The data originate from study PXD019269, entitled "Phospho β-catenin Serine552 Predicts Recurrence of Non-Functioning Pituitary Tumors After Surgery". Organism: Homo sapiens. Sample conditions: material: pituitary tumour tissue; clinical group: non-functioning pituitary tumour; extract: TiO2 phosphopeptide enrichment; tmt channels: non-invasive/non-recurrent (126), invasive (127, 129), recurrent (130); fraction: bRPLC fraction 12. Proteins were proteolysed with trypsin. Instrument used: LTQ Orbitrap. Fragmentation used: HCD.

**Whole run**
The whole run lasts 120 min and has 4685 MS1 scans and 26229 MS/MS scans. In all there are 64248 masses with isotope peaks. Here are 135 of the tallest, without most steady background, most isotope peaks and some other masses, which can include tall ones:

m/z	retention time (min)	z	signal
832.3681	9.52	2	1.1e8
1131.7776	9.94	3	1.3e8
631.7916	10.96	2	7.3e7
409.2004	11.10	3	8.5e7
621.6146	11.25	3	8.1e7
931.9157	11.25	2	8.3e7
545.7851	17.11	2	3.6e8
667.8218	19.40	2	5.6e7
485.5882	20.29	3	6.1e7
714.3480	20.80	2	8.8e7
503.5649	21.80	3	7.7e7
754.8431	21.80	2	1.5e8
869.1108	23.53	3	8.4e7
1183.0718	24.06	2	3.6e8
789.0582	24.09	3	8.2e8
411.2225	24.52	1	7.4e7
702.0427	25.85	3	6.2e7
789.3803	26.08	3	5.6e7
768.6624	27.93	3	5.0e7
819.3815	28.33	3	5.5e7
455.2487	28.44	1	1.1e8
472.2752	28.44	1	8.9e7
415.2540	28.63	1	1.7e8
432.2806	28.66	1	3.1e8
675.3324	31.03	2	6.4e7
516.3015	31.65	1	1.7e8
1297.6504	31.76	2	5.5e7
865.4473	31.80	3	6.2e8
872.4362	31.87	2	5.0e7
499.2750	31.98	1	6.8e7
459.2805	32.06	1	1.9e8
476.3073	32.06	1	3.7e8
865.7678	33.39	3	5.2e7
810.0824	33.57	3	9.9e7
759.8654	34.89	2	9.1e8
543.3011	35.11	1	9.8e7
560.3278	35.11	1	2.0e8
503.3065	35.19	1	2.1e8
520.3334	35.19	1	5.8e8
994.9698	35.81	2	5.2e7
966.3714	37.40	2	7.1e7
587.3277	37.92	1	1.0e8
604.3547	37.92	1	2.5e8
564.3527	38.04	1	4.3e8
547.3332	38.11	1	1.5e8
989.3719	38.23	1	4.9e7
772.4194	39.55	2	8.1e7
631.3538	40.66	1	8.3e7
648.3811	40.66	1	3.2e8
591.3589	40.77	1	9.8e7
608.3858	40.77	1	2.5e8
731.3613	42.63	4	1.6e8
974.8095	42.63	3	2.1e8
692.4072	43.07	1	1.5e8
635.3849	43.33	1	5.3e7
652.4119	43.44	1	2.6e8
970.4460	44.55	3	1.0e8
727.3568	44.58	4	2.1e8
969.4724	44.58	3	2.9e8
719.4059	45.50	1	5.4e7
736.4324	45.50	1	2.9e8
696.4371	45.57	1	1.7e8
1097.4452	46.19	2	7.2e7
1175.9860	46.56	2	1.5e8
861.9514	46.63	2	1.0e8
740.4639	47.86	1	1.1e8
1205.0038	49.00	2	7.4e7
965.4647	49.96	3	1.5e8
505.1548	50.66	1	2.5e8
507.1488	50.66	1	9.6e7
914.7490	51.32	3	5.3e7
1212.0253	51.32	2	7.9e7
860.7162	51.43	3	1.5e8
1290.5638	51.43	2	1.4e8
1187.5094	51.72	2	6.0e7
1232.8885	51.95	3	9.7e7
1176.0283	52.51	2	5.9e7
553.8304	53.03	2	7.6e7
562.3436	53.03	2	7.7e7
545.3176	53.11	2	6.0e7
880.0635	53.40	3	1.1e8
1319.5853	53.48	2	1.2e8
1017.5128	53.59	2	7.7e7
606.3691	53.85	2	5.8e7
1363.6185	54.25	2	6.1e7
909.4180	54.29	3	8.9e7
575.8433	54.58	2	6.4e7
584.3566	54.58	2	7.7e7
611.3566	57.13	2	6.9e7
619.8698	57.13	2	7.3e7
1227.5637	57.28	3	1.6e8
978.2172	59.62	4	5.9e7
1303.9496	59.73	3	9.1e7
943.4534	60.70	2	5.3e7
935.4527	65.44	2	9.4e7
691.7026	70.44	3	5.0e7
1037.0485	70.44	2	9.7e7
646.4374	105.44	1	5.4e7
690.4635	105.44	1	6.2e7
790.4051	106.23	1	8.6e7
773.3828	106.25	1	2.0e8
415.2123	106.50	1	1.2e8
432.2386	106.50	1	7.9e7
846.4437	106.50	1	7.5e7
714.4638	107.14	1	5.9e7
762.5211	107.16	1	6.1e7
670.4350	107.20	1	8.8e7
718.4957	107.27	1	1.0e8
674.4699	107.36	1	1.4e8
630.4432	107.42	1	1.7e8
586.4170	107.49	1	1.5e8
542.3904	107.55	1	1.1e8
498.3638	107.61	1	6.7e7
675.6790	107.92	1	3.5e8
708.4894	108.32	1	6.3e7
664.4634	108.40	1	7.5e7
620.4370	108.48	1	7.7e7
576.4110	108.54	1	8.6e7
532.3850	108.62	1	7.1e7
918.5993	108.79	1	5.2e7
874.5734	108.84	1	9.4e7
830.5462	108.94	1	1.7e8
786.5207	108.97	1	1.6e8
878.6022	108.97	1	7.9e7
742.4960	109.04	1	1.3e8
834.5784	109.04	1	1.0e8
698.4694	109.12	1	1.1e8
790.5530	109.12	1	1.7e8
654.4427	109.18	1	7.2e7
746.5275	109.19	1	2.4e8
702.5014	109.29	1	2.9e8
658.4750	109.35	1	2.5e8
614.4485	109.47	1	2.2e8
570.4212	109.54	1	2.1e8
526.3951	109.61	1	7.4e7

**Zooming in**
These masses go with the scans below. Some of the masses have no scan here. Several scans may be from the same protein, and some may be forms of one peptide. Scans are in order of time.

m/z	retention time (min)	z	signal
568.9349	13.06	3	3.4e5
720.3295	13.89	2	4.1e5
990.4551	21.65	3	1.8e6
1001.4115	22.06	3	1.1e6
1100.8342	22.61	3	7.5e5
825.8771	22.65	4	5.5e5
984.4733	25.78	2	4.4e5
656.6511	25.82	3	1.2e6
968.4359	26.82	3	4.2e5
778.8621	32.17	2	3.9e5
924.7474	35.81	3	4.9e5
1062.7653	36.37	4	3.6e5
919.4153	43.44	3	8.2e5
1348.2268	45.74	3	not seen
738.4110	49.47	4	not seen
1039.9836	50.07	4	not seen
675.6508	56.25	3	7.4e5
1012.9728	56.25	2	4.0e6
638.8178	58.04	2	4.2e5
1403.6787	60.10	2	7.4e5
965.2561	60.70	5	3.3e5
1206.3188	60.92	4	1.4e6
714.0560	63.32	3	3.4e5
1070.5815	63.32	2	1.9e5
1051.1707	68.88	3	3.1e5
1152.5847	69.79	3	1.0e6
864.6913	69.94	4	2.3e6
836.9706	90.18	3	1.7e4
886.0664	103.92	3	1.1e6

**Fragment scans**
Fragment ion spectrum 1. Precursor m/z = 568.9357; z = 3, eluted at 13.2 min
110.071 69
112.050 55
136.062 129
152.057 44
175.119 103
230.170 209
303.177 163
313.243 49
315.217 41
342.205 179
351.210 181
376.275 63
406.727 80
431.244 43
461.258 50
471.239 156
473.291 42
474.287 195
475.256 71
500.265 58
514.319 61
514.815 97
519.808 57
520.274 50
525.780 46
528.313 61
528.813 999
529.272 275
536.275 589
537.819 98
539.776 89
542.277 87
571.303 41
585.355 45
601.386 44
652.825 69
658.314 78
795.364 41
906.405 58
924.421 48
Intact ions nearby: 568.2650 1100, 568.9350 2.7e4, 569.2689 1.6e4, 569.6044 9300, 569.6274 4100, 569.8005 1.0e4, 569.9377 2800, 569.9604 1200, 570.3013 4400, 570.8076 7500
Match: [TMT6plex]-RLS[Phospho]DEHEPEQR
Estimated confidence: 0.99
Other contenders: -
Source protein: Lariat debranching enzyme (DBR1, Q9UK59)
Peak identities: 175.12 -> y1, 303.18 -> y2, 529.27 -> y4, 658.31 -> y5, 924.42 -> y7, 906.41 -> y7-H2O, 342.21 -> b4-H3PO4++, 406.73 -> b5-H3PO4++, 475.26 -> b6-H3PO4++, 539.78 -> b7-H3PO4++, 652.83 -> b9-H3PO4++, 536.28 -> parent-H3PO4+++, 110.07 -> immonium H, 230.17 -> tag ion

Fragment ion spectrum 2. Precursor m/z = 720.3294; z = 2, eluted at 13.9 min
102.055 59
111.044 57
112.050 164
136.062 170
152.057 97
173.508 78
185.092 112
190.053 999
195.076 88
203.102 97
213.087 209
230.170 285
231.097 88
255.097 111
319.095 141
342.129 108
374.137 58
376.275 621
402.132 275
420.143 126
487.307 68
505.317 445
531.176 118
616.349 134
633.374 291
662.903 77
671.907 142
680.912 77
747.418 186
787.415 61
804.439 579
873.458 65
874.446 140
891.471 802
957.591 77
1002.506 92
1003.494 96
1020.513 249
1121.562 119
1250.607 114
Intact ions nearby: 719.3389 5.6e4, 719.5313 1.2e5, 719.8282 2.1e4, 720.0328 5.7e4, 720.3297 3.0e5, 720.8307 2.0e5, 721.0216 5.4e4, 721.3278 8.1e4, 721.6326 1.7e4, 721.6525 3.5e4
Match: [Acetyl]-M[Oxidation]ETESGNQEK[TMT6plex]
Estimated confidence: 0.99
Other contenders: -
Source protein: La-related protein 7 (LARP7, Q4G0J3)
Peak identities: 376.28 -> y1, 505.32 -> y2, 633.37 -> y3, 747.42 -> y4, 804.44 -> y5, 891.47 -> y6, 1020.51 -> y7, 1121.56 -> y8, 1250.61 -> y9, 190.05 -> b1, 319.10 -> b2, 420.14 -> b3, 487.31 -> y2-H2O, 616.35 -> y3-NH3, 787.42 -> y5-NH3, 873.46 -> y6-H2O, 874.45 -> y6-NH3, 1002.51 -> y7-H2O, 1003.49 -> y7-NH3, 255.10 -> b2-CH4SO, 402.13 -> b3-H2O, 531.18 -> b4-H2O, 203.10 -> int ET-CO, 213.09 -> int ET-H2O, 231.10 -> int ET, 102.06 -> immonium E, 230.17 -> tag ion

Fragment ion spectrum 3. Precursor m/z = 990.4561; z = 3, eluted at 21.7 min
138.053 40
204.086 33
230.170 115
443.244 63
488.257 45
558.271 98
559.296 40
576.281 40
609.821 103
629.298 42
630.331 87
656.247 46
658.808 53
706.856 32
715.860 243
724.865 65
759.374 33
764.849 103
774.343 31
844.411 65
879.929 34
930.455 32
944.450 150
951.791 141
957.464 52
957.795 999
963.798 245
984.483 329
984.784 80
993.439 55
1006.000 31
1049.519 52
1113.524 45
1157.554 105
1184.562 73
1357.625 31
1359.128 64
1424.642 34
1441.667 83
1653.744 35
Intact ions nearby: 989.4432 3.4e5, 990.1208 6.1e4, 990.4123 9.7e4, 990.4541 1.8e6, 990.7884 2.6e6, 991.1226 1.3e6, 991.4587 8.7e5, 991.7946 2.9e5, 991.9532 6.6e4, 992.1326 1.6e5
Match: [TMT6plex]-S[Phospho]GSDSESK[TMT6plex]PDQEAEPQEAAGAQGR
Estimated confidence: 0.50
Other contenders: [TMT6plex]-SGS[Phospho]DSESK[TMT6plex]PDQEAEPQEAAGAQGR (0.45)
The site of the modification is ambiguous.
Source protein: Band 4.1-like protein 3 (EPB41L3, Q9Y2J2)
Peak identities (first sequence): 488.26 -> y5, 559.30 -> y6, 630.33 -> y7, 759.37 -> y8, 984.48 -> y10, 1113.52 -> y11, 1184.56 -> y12, 1441.67 -> y14, 1653.74 -> y16, 1006.00 -> y17++, 1049.52 -> y18++, 1157.55 -> y20++, 656.25 -> b4, 658.81 -> b8++, 764.85 -> b10++, 993.44 -> b14++, 1424.64 -> y14-NH3, 443.24 -> b3-H3PO4, 558.27 -> b4-H3PO4, 774.34 -> b6-H3PO4, 609.82 -> b8-H3PO4++, 715.86 -> b10-H3PO4++, 844.41 -> b12-H3PO4++, 879.93 -> b13-H3PO4++, 944.45 -> b14-H3PO4++, 957.80 -> parent-H3PO4+++, 984.78 -> parent-NH3+++, 230.17 -> tag ion

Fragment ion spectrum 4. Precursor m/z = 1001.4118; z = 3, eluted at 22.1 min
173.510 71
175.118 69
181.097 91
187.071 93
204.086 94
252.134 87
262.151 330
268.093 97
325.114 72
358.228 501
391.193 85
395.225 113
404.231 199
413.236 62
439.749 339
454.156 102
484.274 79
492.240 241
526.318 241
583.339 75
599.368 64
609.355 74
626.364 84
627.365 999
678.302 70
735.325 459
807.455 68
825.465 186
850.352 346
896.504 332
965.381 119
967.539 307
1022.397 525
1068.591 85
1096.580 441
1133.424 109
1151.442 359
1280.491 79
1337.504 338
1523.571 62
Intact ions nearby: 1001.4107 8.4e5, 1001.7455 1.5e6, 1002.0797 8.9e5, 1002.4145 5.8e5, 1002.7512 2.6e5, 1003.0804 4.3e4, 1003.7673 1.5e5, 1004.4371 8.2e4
Match: [TMT6plex]-QPATPTAAESS[Phospho]EGEGEEGDDGGETESR
Estimated confidence: 0.55
Other contenders: [TMT6plex]-QPATPTAAES[Phospho]SEGEGEEGDDGGETESR (0.45)
The site of the modification is ambiguous.
Source protein: ATPase WRNIP1 (WRNIP1, Q96S55)
Peak identities (first sequence): 175.12 -> y1, 262.15 -> y2, 391.19 -> y3, 492.24 -> y4, 678.30 -> y6, 735.33 -> y7, 850.35 -> y8, 965.38 -> y9, 1022.40 -> y10, 1151.44 -> y11, 1280.49 -> y12, 1337.50 -> y13, 1523.57 -> y15, 358.23 -> b1, 526.32 -> b3, 627.37 -> b4, 825.47 -> b6, 896.50 -> b7, 967.54 -> b8, 1096.58 -> b9, 1133.42 -> y11-H2O, 609.36 -> b4-H2O, 807.46 -> b6-H2O, 599.37 -> a4, 1068.59 -> a9, 187.07 -> int EG

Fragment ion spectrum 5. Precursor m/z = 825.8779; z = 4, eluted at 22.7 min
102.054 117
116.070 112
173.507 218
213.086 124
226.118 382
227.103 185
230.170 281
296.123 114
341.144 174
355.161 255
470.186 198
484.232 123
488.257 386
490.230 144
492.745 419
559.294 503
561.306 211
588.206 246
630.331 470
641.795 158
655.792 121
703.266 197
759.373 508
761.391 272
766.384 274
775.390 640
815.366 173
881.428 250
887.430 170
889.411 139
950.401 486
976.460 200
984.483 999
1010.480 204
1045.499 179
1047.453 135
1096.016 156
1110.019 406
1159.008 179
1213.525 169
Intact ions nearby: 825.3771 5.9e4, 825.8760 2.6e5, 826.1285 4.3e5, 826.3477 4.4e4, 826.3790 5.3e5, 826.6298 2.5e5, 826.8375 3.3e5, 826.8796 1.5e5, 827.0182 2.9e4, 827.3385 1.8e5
Match: [TMT6plex]-TTES[Phospho]GSDSESK[TMT6plex]PDQEAEPQEAAGAQGR
Estimated confidence: 0.55
Other contenders: [TMT6plex]-TTESGS[Phospho]DSESK[TMT6plex]PDQEAEPQEAAGAQGR (0.20); [TMT6plex]-TTESGSDSES[Phospho]K[TMT6plex]PDQEAEPQEAAGAQGR (0.05)
The site of the modification is ambiguous.
Source protein: Band 4.1-like protein 3 (EPB41L3, Q9Y2J2), if the peptide is right
Peak identities (first sequence): 488.26 -> y5, 559.29 -> y6, 630.33 -> y7, 759.37 -> y8, 887.43 -> y9, 984.48 -> y10, 492.75 -> y10++, 561.31 -> b3, 1159.01 -> b17++, 484.23 -> y10-NH3++, 889.41 -> b7-H3PO4, 775.39 -> b11-H3PO4++, 815.37 -> b11-H2O++, 881.43 -> b13-H3PO4++, 1045.50 -> b16-H3PO4++, 1110.02 -> b17-H3PO4++, 213.09 -> int PD, 226.12 -> int PQ, 227.10 -> int EP, 341.14 -> int PDQ, 355.16 -> int EPQ, 470.19 -> int PDQE, 102.05 -> immonium E, 230.17 -> tag ion

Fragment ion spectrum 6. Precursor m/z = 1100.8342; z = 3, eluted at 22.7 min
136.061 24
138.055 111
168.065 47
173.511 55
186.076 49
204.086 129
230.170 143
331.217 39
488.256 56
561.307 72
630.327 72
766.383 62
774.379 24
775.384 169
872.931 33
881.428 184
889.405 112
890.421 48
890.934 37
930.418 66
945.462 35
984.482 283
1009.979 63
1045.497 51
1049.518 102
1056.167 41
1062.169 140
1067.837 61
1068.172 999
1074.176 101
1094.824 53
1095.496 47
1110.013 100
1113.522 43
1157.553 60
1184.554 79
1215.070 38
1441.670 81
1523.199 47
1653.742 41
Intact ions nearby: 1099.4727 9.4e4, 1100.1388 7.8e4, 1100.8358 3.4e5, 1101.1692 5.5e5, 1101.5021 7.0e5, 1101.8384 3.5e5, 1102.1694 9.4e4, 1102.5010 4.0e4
Match: [TMT6plex]-TTESGS[Phospho]DSESK[TMT6plex]PDQEAEPQEAAGAQGR
Estimated confidence: 0.50
Other contenders: [TMT6plex]-TTES[Phospho]GSDSESK[TMT6plex]PDQEAEPQEAAGAQGR (0.45)
The site of the modification is ambiguous.
Source protein: Band 4.1-like protein 3 (EPB41L3, Q9Y2J2)
Peak identities (first sequence): 488.26 -> y5, 630.33 -> y7, 984.48 -> y10, 1113.52 -> y11, 1184.55 -> y12, 1441.67 -> y14, 1653.74 -> y16, 1049.52 -> y18++, 1157.55 -> y20++, 1215.07 -> y21++, 331.22 -> b1, 561.31 -> b3, 930.42 -> b13++, 774.38 -> b6-H3PO4, 889.41 -> b7-H3PO4, 775.38 -> b11-H3PO4++, 881.43 -> b13-H3PO4++, 945.46 -> b14-H3PO4++, 1009.98 -> b15-H3PO4++, 1045.50 -> b16-H3PO4++, 1110.01 -> b17-H3PO4++, 1068.17 -> parent-H3PO4+++, 1094.82 -> parent-H2O+++, 230.17 -> tag ion

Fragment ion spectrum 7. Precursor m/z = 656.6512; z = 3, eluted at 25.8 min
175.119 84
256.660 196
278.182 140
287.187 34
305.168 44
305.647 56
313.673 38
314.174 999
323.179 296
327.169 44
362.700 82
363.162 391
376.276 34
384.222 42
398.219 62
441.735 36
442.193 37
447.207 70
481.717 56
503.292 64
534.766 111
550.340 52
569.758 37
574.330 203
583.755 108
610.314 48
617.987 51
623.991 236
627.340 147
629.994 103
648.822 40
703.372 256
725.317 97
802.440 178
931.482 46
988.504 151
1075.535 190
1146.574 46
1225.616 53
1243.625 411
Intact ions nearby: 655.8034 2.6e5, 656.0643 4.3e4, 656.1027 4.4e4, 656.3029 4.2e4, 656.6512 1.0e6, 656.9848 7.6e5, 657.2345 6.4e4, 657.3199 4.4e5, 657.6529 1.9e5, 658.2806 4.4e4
Match: [TMT6plex]-RGS[Phospho]DPASGEVEASQLR
Estimated confidence: 0.99
Other contenders: -
Source protein: Transmembrane protein 40 (TMEM40, Q8WWA1)
Peak identities: 175.12 -> y1, 503.29 -> y4, 574.33 -> y5, 703.37 -> y6, 802.44 -> y7, 931.48 -> y8, 988.50 -> y9, 1075.54 -> y10, 1146.57 -> y11, 1243.63 -> y12, 305.65 -> b3++, 725.32 -> b4, 363.16 -> b4++, 447.21 -> b6++, 583.76 -> b9++, 1225.62 -> y12-H2O, 256.66 -> b3-H3PO4++, 627.34 -> b4-H3PO4, 314.17 -> b4-H3PO4++, 362.70 -> b5-H3PO4++, 398.22 -> b6-H3PO4++, 441.74 -> b7-H3PO4++, 481.72 -> b7-H2O++, 534.77 -> b9-H3PO4++, 648.82 -> b11-H3PO4++, 623.99 -> parent-H3PO4+++, 442.19 -> int PASGE

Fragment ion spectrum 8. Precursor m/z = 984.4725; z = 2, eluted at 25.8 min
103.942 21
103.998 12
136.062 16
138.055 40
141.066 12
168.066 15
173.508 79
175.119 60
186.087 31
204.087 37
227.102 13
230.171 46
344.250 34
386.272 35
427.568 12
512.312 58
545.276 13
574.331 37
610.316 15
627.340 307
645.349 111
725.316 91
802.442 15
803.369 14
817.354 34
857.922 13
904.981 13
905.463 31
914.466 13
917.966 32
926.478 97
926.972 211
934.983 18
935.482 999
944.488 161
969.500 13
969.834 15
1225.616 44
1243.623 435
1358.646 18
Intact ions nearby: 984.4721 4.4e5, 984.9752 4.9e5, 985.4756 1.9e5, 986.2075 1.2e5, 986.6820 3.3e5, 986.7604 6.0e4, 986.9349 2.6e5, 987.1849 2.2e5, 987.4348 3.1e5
The same neutral mass as scan 7, at another charge and at about the same time. Recurring here: that scan's b4, y1, y5, y7 and y12.
Match: [TMT6plex]-RGS[Phospho]DPASGEVEASQLR
Estimated confidence: 0.90
Other contenders: -
Source protein: Transmembrane protein 40 (TMEM40, Q8WWA1)
Peak identities: 175.12 -> y1, 574.33 -> y5, 802.44 -> y7, 1243.62 -> y12, 1358.65 -> y13, 386.27 -> b1, 725.32 -> b4, 914.47 -> y8-NH3, 1225.62 -> y12-H2O, 512.31 -> b3-H3PO4, 627.34 -> b4-H3PO4, 935.48 -> parent-H3PO4++, 230.17 -> tag ion

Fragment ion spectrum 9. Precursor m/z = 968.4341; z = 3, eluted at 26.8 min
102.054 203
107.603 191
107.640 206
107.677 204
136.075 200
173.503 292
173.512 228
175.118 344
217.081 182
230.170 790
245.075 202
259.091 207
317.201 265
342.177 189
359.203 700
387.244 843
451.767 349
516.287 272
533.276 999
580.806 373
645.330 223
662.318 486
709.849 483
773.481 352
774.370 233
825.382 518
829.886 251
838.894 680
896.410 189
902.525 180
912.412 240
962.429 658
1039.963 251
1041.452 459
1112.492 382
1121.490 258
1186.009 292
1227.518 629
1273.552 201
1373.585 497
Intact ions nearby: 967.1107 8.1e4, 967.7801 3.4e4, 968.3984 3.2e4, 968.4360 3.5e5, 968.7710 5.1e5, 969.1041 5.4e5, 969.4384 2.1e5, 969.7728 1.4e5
Match: [TMT6plex]-STDEYSEADEEEEEEEGK[TMT6plex]PSR
Estimated confidence: 0.99
Other contenders: -
Source protein: Remodeling and spacing factor 1 (RSF1, Q96T23)
Peak identities: 175.12 -> y1, 359.20 -> y3, 773.48 -> y5, 387.24 -> y5++, 902.53 -> y6, 451.77 -> y6++, 516.29 -> y7++, 580.81 -> y8++, 645.33 -> y9++, 709.85 -> y10++, 774.37 -> y11++, 838.89 -> y12++, 896.41 -> y13++, 1039.96 -> y16++, 1121.49 -> y17++, 1186.01 -> y18++, 317.20 -> b1, 533.28 -> b3, 662.32 -> b4, 825.38 -> b5, 912.41 -> b6, 1041.45 -> b7, 1112.49 -> b8, 1227.52 -> b9, 342.18 -> y3-NH3, 829.89 -> y12-H2O++, 962.43 -> parent-H2O+++, 217.08 -> int TD, 245.08 -> int DE, 259.09 -> int EE, 102.05 -> immonium E, 136.08 -> immonium Y, 230.17 -> tag ion

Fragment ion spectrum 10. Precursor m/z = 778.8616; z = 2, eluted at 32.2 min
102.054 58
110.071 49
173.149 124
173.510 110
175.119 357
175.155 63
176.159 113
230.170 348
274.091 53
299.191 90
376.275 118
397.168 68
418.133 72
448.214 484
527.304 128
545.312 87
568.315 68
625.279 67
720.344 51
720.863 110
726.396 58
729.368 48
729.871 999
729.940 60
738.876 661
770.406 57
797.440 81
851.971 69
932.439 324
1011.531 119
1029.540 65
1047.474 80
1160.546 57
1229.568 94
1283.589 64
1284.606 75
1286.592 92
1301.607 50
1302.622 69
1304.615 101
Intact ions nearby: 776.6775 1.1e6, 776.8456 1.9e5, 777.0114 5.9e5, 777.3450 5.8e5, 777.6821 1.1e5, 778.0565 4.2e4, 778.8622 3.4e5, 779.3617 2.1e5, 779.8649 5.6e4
Match: [TMT6plex]-S[Phospho]LDGAAAVDSADR
Estimated confidence: 0.99
Other contenders: -
Source protein: Protein 4.1 (EPB41, P11171)
Peak identities: 175.12 -> y1, 448.21 -> y4, 932.44 -> y10, 1047.47 -> y11, 1160.55 -> y12, 397.17 -> b1, 625.28 -> b3, 527.30 -> b3-H3PO4, 726.40 -> b6-H3PO4, 797.44 -> b7-H3PO4, 1011.53 -> b9-H3PO4, 729.87 -> parent-H3PO4++, 230.17 -> tag ion

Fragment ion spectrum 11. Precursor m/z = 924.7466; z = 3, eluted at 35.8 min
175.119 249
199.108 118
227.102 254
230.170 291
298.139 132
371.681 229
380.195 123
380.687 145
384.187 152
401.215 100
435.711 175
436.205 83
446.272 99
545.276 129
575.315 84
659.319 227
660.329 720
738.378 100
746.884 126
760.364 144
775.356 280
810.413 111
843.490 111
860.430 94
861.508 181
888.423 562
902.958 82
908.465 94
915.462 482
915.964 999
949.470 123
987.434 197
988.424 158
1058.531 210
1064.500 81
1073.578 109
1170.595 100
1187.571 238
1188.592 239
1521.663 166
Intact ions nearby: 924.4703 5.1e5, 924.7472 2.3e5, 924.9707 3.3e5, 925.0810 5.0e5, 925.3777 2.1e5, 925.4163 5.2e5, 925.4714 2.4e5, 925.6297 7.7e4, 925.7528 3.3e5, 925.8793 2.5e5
Match: [TMT6plex]-EGENTQVAEPEAC[Carbamidomethyl]DQM[Oxidation]YESLAR
Estimated confidence: 0.90
Other contenders: -
Source protein: Ubiquinol-cytochrome c reductase complex assembly factor 2 (UQCC2, Q9BRT2)
Peak identities: 175.12 -> y1, 446.27 -> y4, 575.32 -> y5, 738.38 -> y6, 545.28 -> b3, 659.32 -> b4, 760.36 -> b5, 888.42 -> b6, 1058.53 -> b8, 1187.57 -> b9, 949.47 -> y8-CH4SO, 1064.50 -> y9-CH4SO, 1521.66 -> y13-CH4SO, 860.43 -> a6, 298.14 -> int AEP, 230.17 -> tag ion

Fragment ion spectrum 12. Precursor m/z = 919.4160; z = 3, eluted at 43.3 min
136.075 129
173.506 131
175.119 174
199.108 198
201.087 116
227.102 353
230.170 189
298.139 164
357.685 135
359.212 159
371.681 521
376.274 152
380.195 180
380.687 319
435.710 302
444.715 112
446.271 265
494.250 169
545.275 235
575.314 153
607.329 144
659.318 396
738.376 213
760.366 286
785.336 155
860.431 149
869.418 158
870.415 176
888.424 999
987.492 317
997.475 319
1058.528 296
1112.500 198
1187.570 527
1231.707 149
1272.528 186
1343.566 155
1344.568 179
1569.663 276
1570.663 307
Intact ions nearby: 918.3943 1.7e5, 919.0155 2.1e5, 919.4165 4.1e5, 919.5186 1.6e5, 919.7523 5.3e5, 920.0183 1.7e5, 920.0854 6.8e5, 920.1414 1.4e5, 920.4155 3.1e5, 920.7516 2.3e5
Compared with scan 11, the neutral mass is about 15.99 Da lighter. The peaks in common include scan 11's b5, b6, b8, b9, y1, y4, y5 and y6.
Match: [TMT6plex]-EGENTQVAEPEAC[Carbamidomethyl]DQMYESLAR
Estimated confidence: 0.99
Other contenders: -
Source protein: Ubiquinol-cytochrome c reductase complex assembly factor 2 (UQCC2, Q9BRT2)
Peak identities: 175.12 -> y1, 446.27 -> y4, 575.31 -> y5, 738.38 -> y6, 869.42 -> y7, 997.48 -> y8, 1112.50 -> y9, 1272.53 -> y10, 1343.57 -> y11, 1569.66 -> y13, 785.34 -> y13++, 359.21 -> b1, 545.28 -> b3, 659.32 -> b4, 760.37 -> b5, 888.42 -> b6, 987.49 -> b7, 1058.53 -> b8, 1187.57 -> b9, 870.42 -> b6-H2O, 860.43 -> a6, 199.11 -> int EP-CO, 201.09 -> int AE, 227.10 -> int EP, 298.14 -> int AEP, 136.08 -> immonium Y, 230.17 -> tag ion, 1344.57 -> y11 isotope, 1570.66 -> y13 isotope

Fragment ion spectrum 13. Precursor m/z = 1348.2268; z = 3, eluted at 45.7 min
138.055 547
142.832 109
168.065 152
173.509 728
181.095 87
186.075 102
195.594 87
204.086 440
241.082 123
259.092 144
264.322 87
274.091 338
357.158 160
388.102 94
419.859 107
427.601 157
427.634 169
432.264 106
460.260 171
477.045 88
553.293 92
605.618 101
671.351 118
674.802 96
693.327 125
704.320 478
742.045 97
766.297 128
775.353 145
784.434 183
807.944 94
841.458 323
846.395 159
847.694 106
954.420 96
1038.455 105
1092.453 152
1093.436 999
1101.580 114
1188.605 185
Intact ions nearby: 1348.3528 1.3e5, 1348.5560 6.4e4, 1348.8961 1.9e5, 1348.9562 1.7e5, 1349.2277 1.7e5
Match: [TMT6plex]-ETPNLGPYSPC[Carbamidomethyl]VLC[Carbamidomethyl]AC[Carbamidomethyl]N[Deamidated]GHSETC[Carbamidomethyl]DPETGVC[Carbamidomethyl]NC[Carbamidomethyl]R at M+1
Estimated confidence: 0.30
Other contenders: [TMT6plex]-ETPNLGPYSPC[Carbamidomethyl]VLC[Carbamidomethyl]AC[Carbamidomethyl]NGHSETC[Carbamidomethyl]DPETGVC[Carbamidomethyl]N[Deamidated]C[Carbamidomethyl]R at M+1 (0.30)
Source protein: Laminin subunit gamma-1 (LAMC1, P11047), if the peptide is right
Peak identities (first sequence): 1092.45 -> y9, 460.26 -> b2, 671.35 -> b4, 784.43 -> b5, 841.46 -> b6, 1101.58 -> b8, 1188.61 -> b9, 432.26 -> a2

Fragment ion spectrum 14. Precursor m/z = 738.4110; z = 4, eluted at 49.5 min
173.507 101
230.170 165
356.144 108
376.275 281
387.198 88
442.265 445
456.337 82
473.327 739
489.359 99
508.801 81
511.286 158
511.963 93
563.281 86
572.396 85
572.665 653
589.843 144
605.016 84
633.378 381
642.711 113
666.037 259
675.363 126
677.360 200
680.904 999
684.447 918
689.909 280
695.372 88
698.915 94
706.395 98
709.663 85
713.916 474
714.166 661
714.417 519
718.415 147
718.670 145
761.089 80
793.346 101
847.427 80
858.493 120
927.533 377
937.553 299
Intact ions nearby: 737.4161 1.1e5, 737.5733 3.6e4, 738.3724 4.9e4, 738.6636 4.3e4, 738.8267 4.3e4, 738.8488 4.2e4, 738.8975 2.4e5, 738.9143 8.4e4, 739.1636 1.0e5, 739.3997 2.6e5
Match: [TMT6plex]-TFLDK[TMT6plex]DAQRLS[Phospho]PIPEEVPK[TMT6plex]
Estimated confidence: 0.90
Other contenders: -
Source protein: Remodeling and spacing factor 1 (RSF1, Q96T23)
Peak identities: 376.28 -> y1, 473.33 -> y2, 572.40 -> y3, 927.53 -> y6, 706.40 -> b4, 589.84 -> b6++, 511.96 -> b9+++, 675.36 -> b13+++, 858.49 -> b11-H3PO4++, 713.92 -> parent-H3PO4++++, 356.14 -> int PEE, 230.17 -> tag ion, 714.17 -> parent-H3PO4++++ isotope, 714.42 -> parent-H3PO4++++ 2nd isotope

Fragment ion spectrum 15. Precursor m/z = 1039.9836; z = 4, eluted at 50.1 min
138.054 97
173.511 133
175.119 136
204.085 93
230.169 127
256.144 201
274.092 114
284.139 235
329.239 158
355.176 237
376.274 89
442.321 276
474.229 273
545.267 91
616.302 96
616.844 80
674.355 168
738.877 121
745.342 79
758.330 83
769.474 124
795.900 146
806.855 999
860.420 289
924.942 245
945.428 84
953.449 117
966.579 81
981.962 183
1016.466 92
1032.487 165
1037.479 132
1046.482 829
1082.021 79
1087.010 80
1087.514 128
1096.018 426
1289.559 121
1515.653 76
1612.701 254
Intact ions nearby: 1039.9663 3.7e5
Match: [TMT6plex]-VIPLAQDHEDENEEGGEVPWAPPEGSEAAEEAAPSDR
Estimated confidence: 0.99
Other contenders: -
Source protein: Kinesin-like protein KIF1C (KIF1C, O43896)
Peak identities: 175.12 -> y1, 474.23 -> y4, 545.27 -> y5, 616.30 -> y6, 745.34 -> y7, 945.43 -> y9, 1016.47 -> y10, 1289.56 -> y13, 1515.65 -> y15, 758.33 -> y15++, 1612.70 -> y16, 806.86 -> y16++, 329.24 -> b1, 442.32 -> b2, 966.58 -> b7, 616.84 -> b9++, 674.36 -> b10++, 738.88 -> b11++, 795.90 -> b12++, 860.42 -> b13++, 924.94 -> b14++, 953.45 -> b15++, 981.96 -> b16++, 1046.48 -> b17++, 1096.02 -> b18++, 1037.48 -> b17-H2O++, 1087.01 -> b18-H2O++, 1087.51 -> b18-NH3++, 256.14 -> int PW-CO, 284.14 -> int PW, 355.18 -> int PWA, 230.17 -> tag ion

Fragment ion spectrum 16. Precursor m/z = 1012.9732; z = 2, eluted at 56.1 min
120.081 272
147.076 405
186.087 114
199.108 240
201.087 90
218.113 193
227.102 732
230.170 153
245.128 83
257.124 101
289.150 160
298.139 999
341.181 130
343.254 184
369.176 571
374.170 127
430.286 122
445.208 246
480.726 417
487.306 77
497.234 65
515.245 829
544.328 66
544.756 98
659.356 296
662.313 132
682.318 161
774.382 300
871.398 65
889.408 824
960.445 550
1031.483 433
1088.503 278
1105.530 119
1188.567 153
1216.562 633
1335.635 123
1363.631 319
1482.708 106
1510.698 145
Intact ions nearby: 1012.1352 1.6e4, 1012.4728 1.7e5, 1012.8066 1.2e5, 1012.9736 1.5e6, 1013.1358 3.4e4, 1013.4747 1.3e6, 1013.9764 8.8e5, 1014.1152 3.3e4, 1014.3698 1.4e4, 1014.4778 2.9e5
Match: [TMT6plex]-LSGGDDDAAGQFFPEAAQ
Estimated confidence: 0.99
Other contenders: -
Source protein: Annexin A6 (ANXA6, P08133)
Peak identities: 147.08 -> y1, 218.11 -> y2, 289.15 -> y3, 515.25 -> y5, 662.31 -> y6, 343.25 -> b1, 430.29 -> b2, 487.31 -> b3, 544.33 -> b4, 659.36 -> b5, 774.38 -> b6, 889.41 -> b7, 960.45 -> b8, 1031.48 -> b9, 1088.50 -> b10, 1216.56 -> b11, 1363.63 -> b12, 1510.70 -> b13, 201.09 -> y2-NH3, 497.23 -> y5-H2O, 871.40 -> b7-H2O, 1188.57 -> a11, 1335.64 -> a12, 1482.71 -> a13, 186.09 -> int GQ, 199.11 -> int PE-CO, 227.10 -> int PE, 245.13 -> int FP, 257.12 -> int AGQ, 298.14 -> int PEA, 369.18 -> int PEAA, 374.17 -> int FPE, 445.21 -> int FPEA, 120.08 -> immonium F, 230.17 -> tag ion

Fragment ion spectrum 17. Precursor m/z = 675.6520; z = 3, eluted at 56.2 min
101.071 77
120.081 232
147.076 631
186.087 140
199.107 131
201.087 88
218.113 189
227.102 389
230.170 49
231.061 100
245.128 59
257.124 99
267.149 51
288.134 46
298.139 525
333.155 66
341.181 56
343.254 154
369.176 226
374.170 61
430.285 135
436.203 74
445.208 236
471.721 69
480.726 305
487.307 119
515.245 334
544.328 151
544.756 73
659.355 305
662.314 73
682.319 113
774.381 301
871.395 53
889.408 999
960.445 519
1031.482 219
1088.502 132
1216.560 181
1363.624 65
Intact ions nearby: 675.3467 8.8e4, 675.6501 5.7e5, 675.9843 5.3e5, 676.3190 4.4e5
Same neutral mass as scan 16, in a different charge state and at about the same time. The peaks in common include that scan's b9, b10, b11, b12, y1, y2, y5 and y6.
Match: [TMT6plex]-LSGGDDDAAGQFFPEAAQ
Estimated confidence: 0.99
Other contenders: -
Source protein: Annexin A6 (ANXA6, P08133)
Peak identities: 147.08 -> y1, 218.11 -> y2, 515.25 -> y5, 662.31 -> y6, 343.25 -> b1, 430.29 -> b2, 487.31 -> b3, 544.33 -> b4, 659.36 -> b5, 774.38 -> b6, 889.41 -> b7, 960.45 -> b8, 1031.48 -> b9, 1088.50 -> b10, 1216.56 -> b11, 1363.62 -> b12, 201.09 -> y2-NH3, 871.40 -> b7-H2O, 186.09 -> int GQ, 199.11 -> int PE-CO, 227.10 -> int PE, 231.06 -> int DD, 245.13 -> int FP, 257.12 -> int AGQ, 298.14 -> int PEA, 333.16 -> int GQF, 369.18 -> int PEAA, 374.17 -> int FPE, 445.21 -> int FPEA, 101.07 -> immonium Q, 120.08 -> immonium F, 230.17 -> tag ion

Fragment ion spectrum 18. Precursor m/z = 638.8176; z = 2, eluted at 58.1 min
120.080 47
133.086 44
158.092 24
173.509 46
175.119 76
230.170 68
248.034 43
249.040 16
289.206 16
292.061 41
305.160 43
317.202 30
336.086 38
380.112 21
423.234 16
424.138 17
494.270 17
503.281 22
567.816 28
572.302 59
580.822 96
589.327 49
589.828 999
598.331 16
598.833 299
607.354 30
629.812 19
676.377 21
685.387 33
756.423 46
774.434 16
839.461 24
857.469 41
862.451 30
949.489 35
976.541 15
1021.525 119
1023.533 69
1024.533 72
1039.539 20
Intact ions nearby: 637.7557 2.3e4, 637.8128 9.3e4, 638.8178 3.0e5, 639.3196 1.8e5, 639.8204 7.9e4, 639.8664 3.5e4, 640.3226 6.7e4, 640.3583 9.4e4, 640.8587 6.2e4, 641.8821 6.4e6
Match: [TMT6plex]-SWS[Phospho]LATFR
Estimated confidence: 0.99
Other contenders: -
Source protein: Plectin (PLEC, Q15149)
Peak identities: 175.12 -> y1, 423.23 -> y3, 494.27 -> y4, 607.35 -> y5, 317.20 -> b1, 503.28 -> b2, 158.09 -> y1-NH3, 305.16 -> y2-NH3, 676.38 -> y6-H3PO4, 862.45 -> y7-H3PO4, 572.30 -> b3-H3PO4, 685.39 -> b4-H3PO4, 756.42 -> b5-H3PO4, 857.47 -> b6-H3PO4, 289.21 -> a1, 589.83 -> parent-H3PO4++, 629.81 -> parent-H2O++, 120.08 -> immonium F, 230.17 -> tag ion

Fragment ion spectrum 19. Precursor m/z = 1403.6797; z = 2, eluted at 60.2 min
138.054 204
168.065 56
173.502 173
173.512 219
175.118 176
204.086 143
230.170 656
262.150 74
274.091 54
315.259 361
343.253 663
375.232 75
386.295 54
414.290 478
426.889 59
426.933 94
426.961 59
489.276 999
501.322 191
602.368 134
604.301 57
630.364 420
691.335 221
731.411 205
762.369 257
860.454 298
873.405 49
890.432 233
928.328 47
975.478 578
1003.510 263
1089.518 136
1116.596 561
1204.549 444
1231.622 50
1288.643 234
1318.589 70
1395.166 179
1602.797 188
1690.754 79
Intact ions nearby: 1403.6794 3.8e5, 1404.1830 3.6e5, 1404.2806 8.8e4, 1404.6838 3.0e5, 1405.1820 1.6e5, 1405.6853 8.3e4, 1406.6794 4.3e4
Match: [TMT6plex]-LASETEDNDNSLGDILQASDNLSR
Estimated confidence: 0.99
Other contenders: -
Source protein: ADP-ribosylation factor-binding protein GGA3 (GGA3, Q9NZ52)
Peak identities: 175.12 -> y1, 262.15 -> y2, 375.23 -> y3, 489.28 -> y4, 604.30 -> y5, 691.34 -> y6, 762.37 -> y7, 890.43 -> y8, 1003.51 -> y9, 1116.60 -> y10, 1231.62 -> y11, 1288.64 -> y12, 1602.80 -> y15, 343.25 -> b1, 414.29 -> b2, 501.32 -> b3, 630.36 -> b4, 731.41 -> b5, 860.45 -> b6, 975.48 -> b7, 1089.52 -> b8, 1204.55 -> b9, 1318.59 -> b10, 1690.75 -> b14, 873.41 -> y8-NH3, 315.26 -> a1, 386.30 -> a2, 602.37 -> a4, 1395.17 -> parent-NH3++, 230.17 -> tag ion

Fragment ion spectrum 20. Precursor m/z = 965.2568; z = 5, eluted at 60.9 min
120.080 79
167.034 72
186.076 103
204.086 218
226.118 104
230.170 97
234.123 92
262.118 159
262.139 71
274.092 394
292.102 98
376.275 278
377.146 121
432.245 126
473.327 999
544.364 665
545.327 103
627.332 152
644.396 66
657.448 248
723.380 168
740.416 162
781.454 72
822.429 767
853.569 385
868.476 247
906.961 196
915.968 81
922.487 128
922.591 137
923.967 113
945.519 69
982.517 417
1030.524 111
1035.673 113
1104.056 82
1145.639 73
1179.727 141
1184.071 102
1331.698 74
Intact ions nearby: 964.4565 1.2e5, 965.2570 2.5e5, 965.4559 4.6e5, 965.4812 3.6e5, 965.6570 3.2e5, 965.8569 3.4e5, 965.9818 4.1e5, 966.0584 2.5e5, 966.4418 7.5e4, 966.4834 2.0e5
Match: unassigned

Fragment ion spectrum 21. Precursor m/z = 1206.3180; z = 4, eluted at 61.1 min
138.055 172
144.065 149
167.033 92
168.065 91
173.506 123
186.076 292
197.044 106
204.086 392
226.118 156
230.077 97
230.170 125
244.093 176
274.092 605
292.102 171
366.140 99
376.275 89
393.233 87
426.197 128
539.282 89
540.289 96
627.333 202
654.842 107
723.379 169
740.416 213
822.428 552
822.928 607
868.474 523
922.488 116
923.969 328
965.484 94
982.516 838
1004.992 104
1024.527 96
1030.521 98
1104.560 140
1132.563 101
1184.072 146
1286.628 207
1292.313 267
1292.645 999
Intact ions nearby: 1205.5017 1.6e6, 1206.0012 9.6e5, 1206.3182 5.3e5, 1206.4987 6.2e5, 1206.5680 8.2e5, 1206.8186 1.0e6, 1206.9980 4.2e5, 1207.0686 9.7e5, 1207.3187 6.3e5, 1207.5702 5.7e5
Match: [TMT6plex]-YSFLQNPQTSLC[Carbamidomethyl]FSESIPTPSNREETQQK[TMT6plex] plus O-linked sugar of composition HexNAc1Hex1NeuAc2 (+947.323 Da), site not determined
Estimated confidence: 0.90
Other contenders: -
Source protein: Somatotropin (GH1, P01241)
Peak identities: 376.28 -> y1, 723.38 -> y10++, 822.43 -> y12++, 922.49 -> y14++, 1030.52 -> y16++, 1184.07 -> y18++, 1132.56 -> y27+++, 393.23 -> b1, 627.33 -> b3, 740.42 -> b4, 868.47 -> b5, 982.52 -> b6, 965.48 -> b6-NH3, 138.06 -> oxonium HexNAc fragment, 144.07 -> oxonium HexNAc fragment, 168.07 -> oxonium HexNAc-2H2O, 186.08 -> oxonium HexNAc-H2O, 204.09 -> oxonium HexNAc, 274.09 -> oxonium NeuAc-H2O, 292.10 -> oxonium NeuAc, 366.14 -> oxonium HexHexNAc, 1292.31 -> Y0+++, 226.12 -> int PQ, 230.17 -> tag ion, 822.93 -> y12++ isotope, 1292.65 -> Y0+++ isotope

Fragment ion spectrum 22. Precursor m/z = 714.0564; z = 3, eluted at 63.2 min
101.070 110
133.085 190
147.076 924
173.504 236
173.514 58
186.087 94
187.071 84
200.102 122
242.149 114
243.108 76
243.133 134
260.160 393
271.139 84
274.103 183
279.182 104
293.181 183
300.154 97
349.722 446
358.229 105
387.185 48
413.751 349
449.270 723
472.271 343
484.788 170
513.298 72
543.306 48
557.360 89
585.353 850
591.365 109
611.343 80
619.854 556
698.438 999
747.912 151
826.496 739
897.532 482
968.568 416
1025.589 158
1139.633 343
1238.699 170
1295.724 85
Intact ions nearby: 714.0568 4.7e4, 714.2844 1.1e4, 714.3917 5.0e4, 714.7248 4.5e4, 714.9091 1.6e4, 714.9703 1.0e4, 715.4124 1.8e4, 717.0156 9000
Match: [TMT6plex]-QNLLQAAGNVGQASGELLQ
Estimated confidence: 0.99
Other contenders: -
Source protein: Talin-1 (TLN1, Q9Y490)
Peak identities: 147.08 -> y1, 260.16 -> y2, 358.23 -> b1, 472.27 -> b2, 585.35 -> b3, 698.44 -> b4, 826.50 -> b5, 897.53 -> b6, 968.57 -> b7, 1025.59 -> b8, 1139.63 -> b9, 1238.70 -> b10, 1295.72 -> b11, 242.15 -> y2-H2O, 243.13 -> y2-NH3, 557.36 -> a3, 186.09 -> int GQ, 187.07 -> int GE, 200.10 -> int QA, 243.11 -> int AGN, 271.14 -> int QAA, 274.10 -> int SGE, 300.15 -> int GEL, 387.19 -> int SGEL, 101.07 -> immonium Q

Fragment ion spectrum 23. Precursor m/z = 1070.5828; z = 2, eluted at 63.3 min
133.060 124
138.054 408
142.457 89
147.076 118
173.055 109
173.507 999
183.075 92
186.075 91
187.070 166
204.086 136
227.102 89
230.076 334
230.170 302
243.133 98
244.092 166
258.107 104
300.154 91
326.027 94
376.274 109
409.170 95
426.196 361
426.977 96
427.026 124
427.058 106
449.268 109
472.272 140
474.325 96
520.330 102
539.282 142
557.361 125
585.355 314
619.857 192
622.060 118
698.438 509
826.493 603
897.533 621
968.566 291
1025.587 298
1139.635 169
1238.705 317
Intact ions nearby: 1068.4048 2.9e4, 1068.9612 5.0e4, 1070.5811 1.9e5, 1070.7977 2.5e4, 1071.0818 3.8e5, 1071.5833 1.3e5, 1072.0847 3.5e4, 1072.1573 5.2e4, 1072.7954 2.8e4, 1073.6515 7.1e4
Same neutral mass as scan 22, at another charge and at about the same time. Recurring here: that scan's b4, b5, b6, b7, b8, b9, b10 and y1.
Match: [TMT6plex]-QNLLQAAGNVGQASGELLQ
Estimated confidence: 0.99
Other contenders: -
Source protein: Talin-1 (TLN1, Q9Y490)
Peak identities: 147.08 -> y1, 472.27 -> b2, 585.36 -> b3, 698.44 -> b4, 826.49 -> b5, 897.53 -> b6, 968.57 -> b7, 1025.59 -> b8, 1139.64 -> b9, 1238.71 -> b10, 243.13 -> y2-NH3, 557.36 -> a3, 187.07 -> int GE, 300.15 -> int GEL, 230.17 -> tag ion

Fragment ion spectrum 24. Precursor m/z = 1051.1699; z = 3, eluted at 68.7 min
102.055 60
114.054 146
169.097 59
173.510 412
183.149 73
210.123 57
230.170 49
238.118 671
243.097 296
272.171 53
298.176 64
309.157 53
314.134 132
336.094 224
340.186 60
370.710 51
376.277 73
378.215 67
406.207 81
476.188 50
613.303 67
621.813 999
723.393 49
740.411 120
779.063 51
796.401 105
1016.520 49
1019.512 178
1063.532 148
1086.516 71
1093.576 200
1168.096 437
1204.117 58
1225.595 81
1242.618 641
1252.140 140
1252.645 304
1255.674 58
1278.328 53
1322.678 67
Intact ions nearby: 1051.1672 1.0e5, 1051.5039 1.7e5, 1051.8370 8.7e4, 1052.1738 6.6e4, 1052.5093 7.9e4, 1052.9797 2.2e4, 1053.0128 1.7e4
Match: [Acetyl]-AEAPAS[Phospho]PAPLSPLEVELDPEFEPQSRPR
Estimated confidence: 0.90
Other contenders: -
Source protein: Forkhead box protein O3B (FOXO3B, A0A2Z4LIS9) (or a close relative)
Peak identities: 272.17 -> y2, 740.41 -> y6, 370.71 -> y6++, 1016.52 -> y8, 1242.62 -> y10, 621.81 -> y10++, 1019.51 -> y17++, 1168.10 -> y20++, 1252.14 -> y22++, 114.05 -> b1, 243.10 -> b2, 314.13 -> b3, 723.39 -> y6-NH3, 1225.60 -> y10-NH3, 613.30 -> y10-NH3++, 169.10 -> int AP, 298.18 -> int PLS, 336.09 -> int PAS[Phospho], 340.19 -> int PLE, 102.06 -> immonium E, 1252.65 -> y22++ isotope

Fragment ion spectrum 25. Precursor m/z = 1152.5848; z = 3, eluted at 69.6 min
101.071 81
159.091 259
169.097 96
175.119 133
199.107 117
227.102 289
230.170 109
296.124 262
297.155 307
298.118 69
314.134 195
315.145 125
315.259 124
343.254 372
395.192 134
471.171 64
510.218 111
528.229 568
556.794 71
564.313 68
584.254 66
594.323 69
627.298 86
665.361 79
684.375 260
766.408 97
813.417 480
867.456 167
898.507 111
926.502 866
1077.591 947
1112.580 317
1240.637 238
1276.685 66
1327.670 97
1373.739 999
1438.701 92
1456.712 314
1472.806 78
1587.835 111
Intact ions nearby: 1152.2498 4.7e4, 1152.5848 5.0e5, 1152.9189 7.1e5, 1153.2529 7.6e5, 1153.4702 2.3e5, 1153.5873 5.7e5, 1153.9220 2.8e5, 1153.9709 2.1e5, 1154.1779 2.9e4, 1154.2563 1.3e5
Match: [TMT6plex]-IPEDEIWQSEPESVDVPAQPITTTFLER
Estimated confidence: 0.99
Other contenders: -
Source protein: Amine oxidase [flavin-containing] B (MAOB, P27338)
Peak identities: 175.12 -> y1, 564.31 -> y4, 665.36 -> y5, 766.41 -> y6, 867.46 -> y7, 1077.59 -> y9, 1276.69 -> y11, 1373.74 -> y12, 1472.81 -> y13, 1587.84 -> y14, 343.25 -> b1, 684.38 -> b4, 813.42 -> b5, 926.50 -> b6, 1112.58 -> b7, 1240.64 -> b8, 1327.67 -> b9, 1456.71 -> b10, 594.32 -> y10-H2O++, 1438.70 -> b10-H2O, 315.26 -> a1, 898.51 -> a6, 169.10 -> int PA, 199.11 -> int PE-CO, 227.10 -> int PE, 296.12 -> int SEP-H2O, 297.16 -> int PAQ, 314.13 -> int SEP, 315.15 -> int WQ, 471.17 -> int PEDE, 528.23 -> int PESVD, 584.25 -> int PEDEI, 627.30 -> int PESVDV, 101.07 -> immonium Q, 159.09 -> immonium W, 230.17 -> tag ion

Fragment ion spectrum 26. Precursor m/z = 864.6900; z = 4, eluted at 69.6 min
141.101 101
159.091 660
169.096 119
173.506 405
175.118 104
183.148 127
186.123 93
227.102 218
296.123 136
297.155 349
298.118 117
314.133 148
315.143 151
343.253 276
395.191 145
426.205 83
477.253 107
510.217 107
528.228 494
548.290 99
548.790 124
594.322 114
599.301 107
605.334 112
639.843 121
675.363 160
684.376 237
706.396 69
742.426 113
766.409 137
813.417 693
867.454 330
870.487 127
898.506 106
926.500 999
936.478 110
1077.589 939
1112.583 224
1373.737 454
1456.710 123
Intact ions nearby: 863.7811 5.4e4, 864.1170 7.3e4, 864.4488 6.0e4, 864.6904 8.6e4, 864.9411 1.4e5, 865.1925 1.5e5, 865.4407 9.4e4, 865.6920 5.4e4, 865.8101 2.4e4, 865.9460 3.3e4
The same neutral mass as scan 25, in a different charge state and at about the same time. The peaks in common include that scan's b6, b7, b10, y1, y6, y7, y9 and y12.
Match: [TMT6plex]-IPEDEIWQSEPESVDVPAQPITTTFLER
Estimated confidence: 0.90
Other contenders: -
Source protein: Amine oxidase [flavin-containing] B (MAOB, P27338)
Peak identities: 175.12 -> y1, 766.41 -> y6, 867.45 -> y7, 1077.59 -> y9, 1373.74 -> y12, 343.25 -> b1, 684.38 -> b4, 813.42 -> b5, 926.50 -> b6, 1112.58 -> b7, 1456.71 -> b10, 594.32 -> y10-H2O++, 898.51 -> a6, 141.10 -> int PA-CO, 169.10 -> int PA, 227.10 -> int PE, 296.12 -> int SEP-H2O, 297.16 -> int PAQ, 314.13 -> int SEP, 315.14 -> int WQ, 528.23 -> int PESVD, 159.09 -> immonium W

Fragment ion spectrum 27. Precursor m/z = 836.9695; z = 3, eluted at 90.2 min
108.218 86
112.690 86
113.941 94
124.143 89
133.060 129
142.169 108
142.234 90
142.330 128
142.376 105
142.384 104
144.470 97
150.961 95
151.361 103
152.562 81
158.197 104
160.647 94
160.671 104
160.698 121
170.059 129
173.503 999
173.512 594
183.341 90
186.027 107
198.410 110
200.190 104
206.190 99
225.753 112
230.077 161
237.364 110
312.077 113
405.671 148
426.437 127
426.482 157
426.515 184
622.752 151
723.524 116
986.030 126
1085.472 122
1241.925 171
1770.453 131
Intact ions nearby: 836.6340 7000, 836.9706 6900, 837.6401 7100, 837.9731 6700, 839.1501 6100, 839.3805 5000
Match: unassigned

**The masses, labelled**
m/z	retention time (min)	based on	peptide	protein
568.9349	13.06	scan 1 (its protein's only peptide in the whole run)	[TMT6plex]-RLS[Phospho]DEHEPEQR	DBR1 (rests on one peptide)
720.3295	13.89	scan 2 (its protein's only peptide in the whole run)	[Acetyl]-M[Oxidation]ETESGNQEK[TMT6plex]	LARP7 (rests on one peptide)
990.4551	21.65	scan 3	[TMT6plex]-S[Phospho]GSDSESK[TMT6plex]PDQEAEPQEAAGAQGR (site uncertain)	EPB41L3
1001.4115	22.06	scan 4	[TMT6plex]-QPATPTAAESS[Phospho]EGEGEEGDDGGETESR (site uncertain)	WRNIP1
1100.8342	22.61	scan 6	[TMT6plex]-TTESGS[Phospho]DSESK[TMT6plex]PDQEAEPQEAAGAQGR (site uncertain)	EPB41L3
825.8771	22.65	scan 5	[TMT6plex]-TTES[Phospho]GSDSESK[TMT6plex]PDQEAEPQEAAGAQGR (uncertain)	EPB41L3, if the peptide is right
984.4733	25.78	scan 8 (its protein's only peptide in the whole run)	[TMT6plex]-RGS[Phospho]DPASGEVEASQLR	TMEM40 (rests on one peptide)
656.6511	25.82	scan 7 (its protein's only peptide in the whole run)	[TMT6plex]-RGS[Phospho]DPASGEVEASQLR	TMEM40 (rests on one peptide)
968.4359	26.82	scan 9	[TMT6plex]-STDEYSEADEEEEEEEGK[TMT6plex]PSR	RSF1
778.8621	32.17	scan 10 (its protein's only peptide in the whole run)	[TMT6plex]-S[Phospho]LDGAAAVDSADR	EPB41 (rests on one peptide)
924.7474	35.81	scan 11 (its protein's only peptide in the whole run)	[TMT6plex]-EGENTQVAEPEAC[Carbamidomethyl]DQM[Oxidation]YESLAR	UQCC2 (rests on one peptide)
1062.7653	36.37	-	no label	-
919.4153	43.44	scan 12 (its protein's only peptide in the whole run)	[TMT6plex]-EGENTQVAEPEAC[Carbamidomethyl]DQMYESLAR	UQCC2 (rests on one peptide)
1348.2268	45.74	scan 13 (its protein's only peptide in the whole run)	[TMT6plex]-ETPNLGPYSPC[Carbamidomethyl]VLC[Carbamidomethyl]AC[Carbamidomethyl]N[Deamidated]GHSETC[Carbamidomethyl]DPETGVC[Carbamidomethyl]NC[Carbamidomethyl]R at M+1 (only a guess)	LAMC1, if the peptide is right (rests on one peptide)
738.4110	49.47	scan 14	[TMT6plex]-TFLDK[TMT6plex]DAQRLS[Phospho]PIPEEVPK[TMT6plex]	RSF1
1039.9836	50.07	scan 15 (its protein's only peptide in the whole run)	[TMT6plex]-VIPLAQDHEDENEEGGEVPWAPPEGSEAAEEAAPSDR	KIF1C (rests on one peptide)
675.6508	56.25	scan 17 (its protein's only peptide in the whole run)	[TMT6plex]-LSGGDDDAAGQFFPEAAQ	ANXA6 (rests on one peptide)
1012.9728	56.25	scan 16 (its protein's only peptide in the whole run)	[TMT6plex]-LSGGDDDAAGQFFPEAAQ	ANXA6 (rests on one peptide)
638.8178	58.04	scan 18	[TMT6plex]-SWS[Phospho]LATFR	PLEC
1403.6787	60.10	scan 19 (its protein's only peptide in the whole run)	[TMT6plex]-LASETEDNDNSLGDILQASDNLSR	GGA3 (rests on one peptide)
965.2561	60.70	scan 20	no label	-
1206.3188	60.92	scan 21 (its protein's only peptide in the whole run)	[TMT6plex]-YSFLQNPQTSLC[Carbamidomethyl]FSESIPTPSNREETQQK[TMT6plex] and O-linked sugar of composition HexNAc1Hex1NeuAc2 (+947.323 Da), position not fixed by the fragments	GH1 (rests on one peptide)
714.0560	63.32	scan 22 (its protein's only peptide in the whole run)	[TMT6plex]-QNLLQAAGNVGQASGELLQ	TLN1 (rests on one peptide)
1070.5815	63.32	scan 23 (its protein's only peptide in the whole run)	[TMT6plex]-QNLLQAAGNVGQASGELLQ	TLN1 (rests on one peptide)
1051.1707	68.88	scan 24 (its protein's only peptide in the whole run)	[Acetyl]-AEAPAS[Phospho]PAPLSPLEVELDPEFEPQSRPR	FOXO3B (or a close relative) (rests on one peptide)
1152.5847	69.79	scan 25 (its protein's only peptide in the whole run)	[TMT6plex]-IPEDEIWQSEPESVDVPAQPITTTFLER	MAOB (rests on one peptide)
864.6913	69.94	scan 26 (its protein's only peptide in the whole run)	[TMT6plex]-IPEDEIWQSEPESVDVPAQPITTTFLER	MAOB (rests on one peptide)
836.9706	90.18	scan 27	no label	-
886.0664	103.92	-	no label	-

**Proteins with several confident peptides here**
- Scans 3 and 6: 2 peptides of Band 4.1-like protein 3 (EPB41L3, Q9Y2J2). These scans cover residues 2-28 of its 1087 residues. Scan 5 may belong here too.
- Scans 9 and 14: 2 peptides of Remodeling and spacing factor 1 (RSF1, Q96T23). These scans cover residues 594-612 and 1277-1297 of its 1441 residues.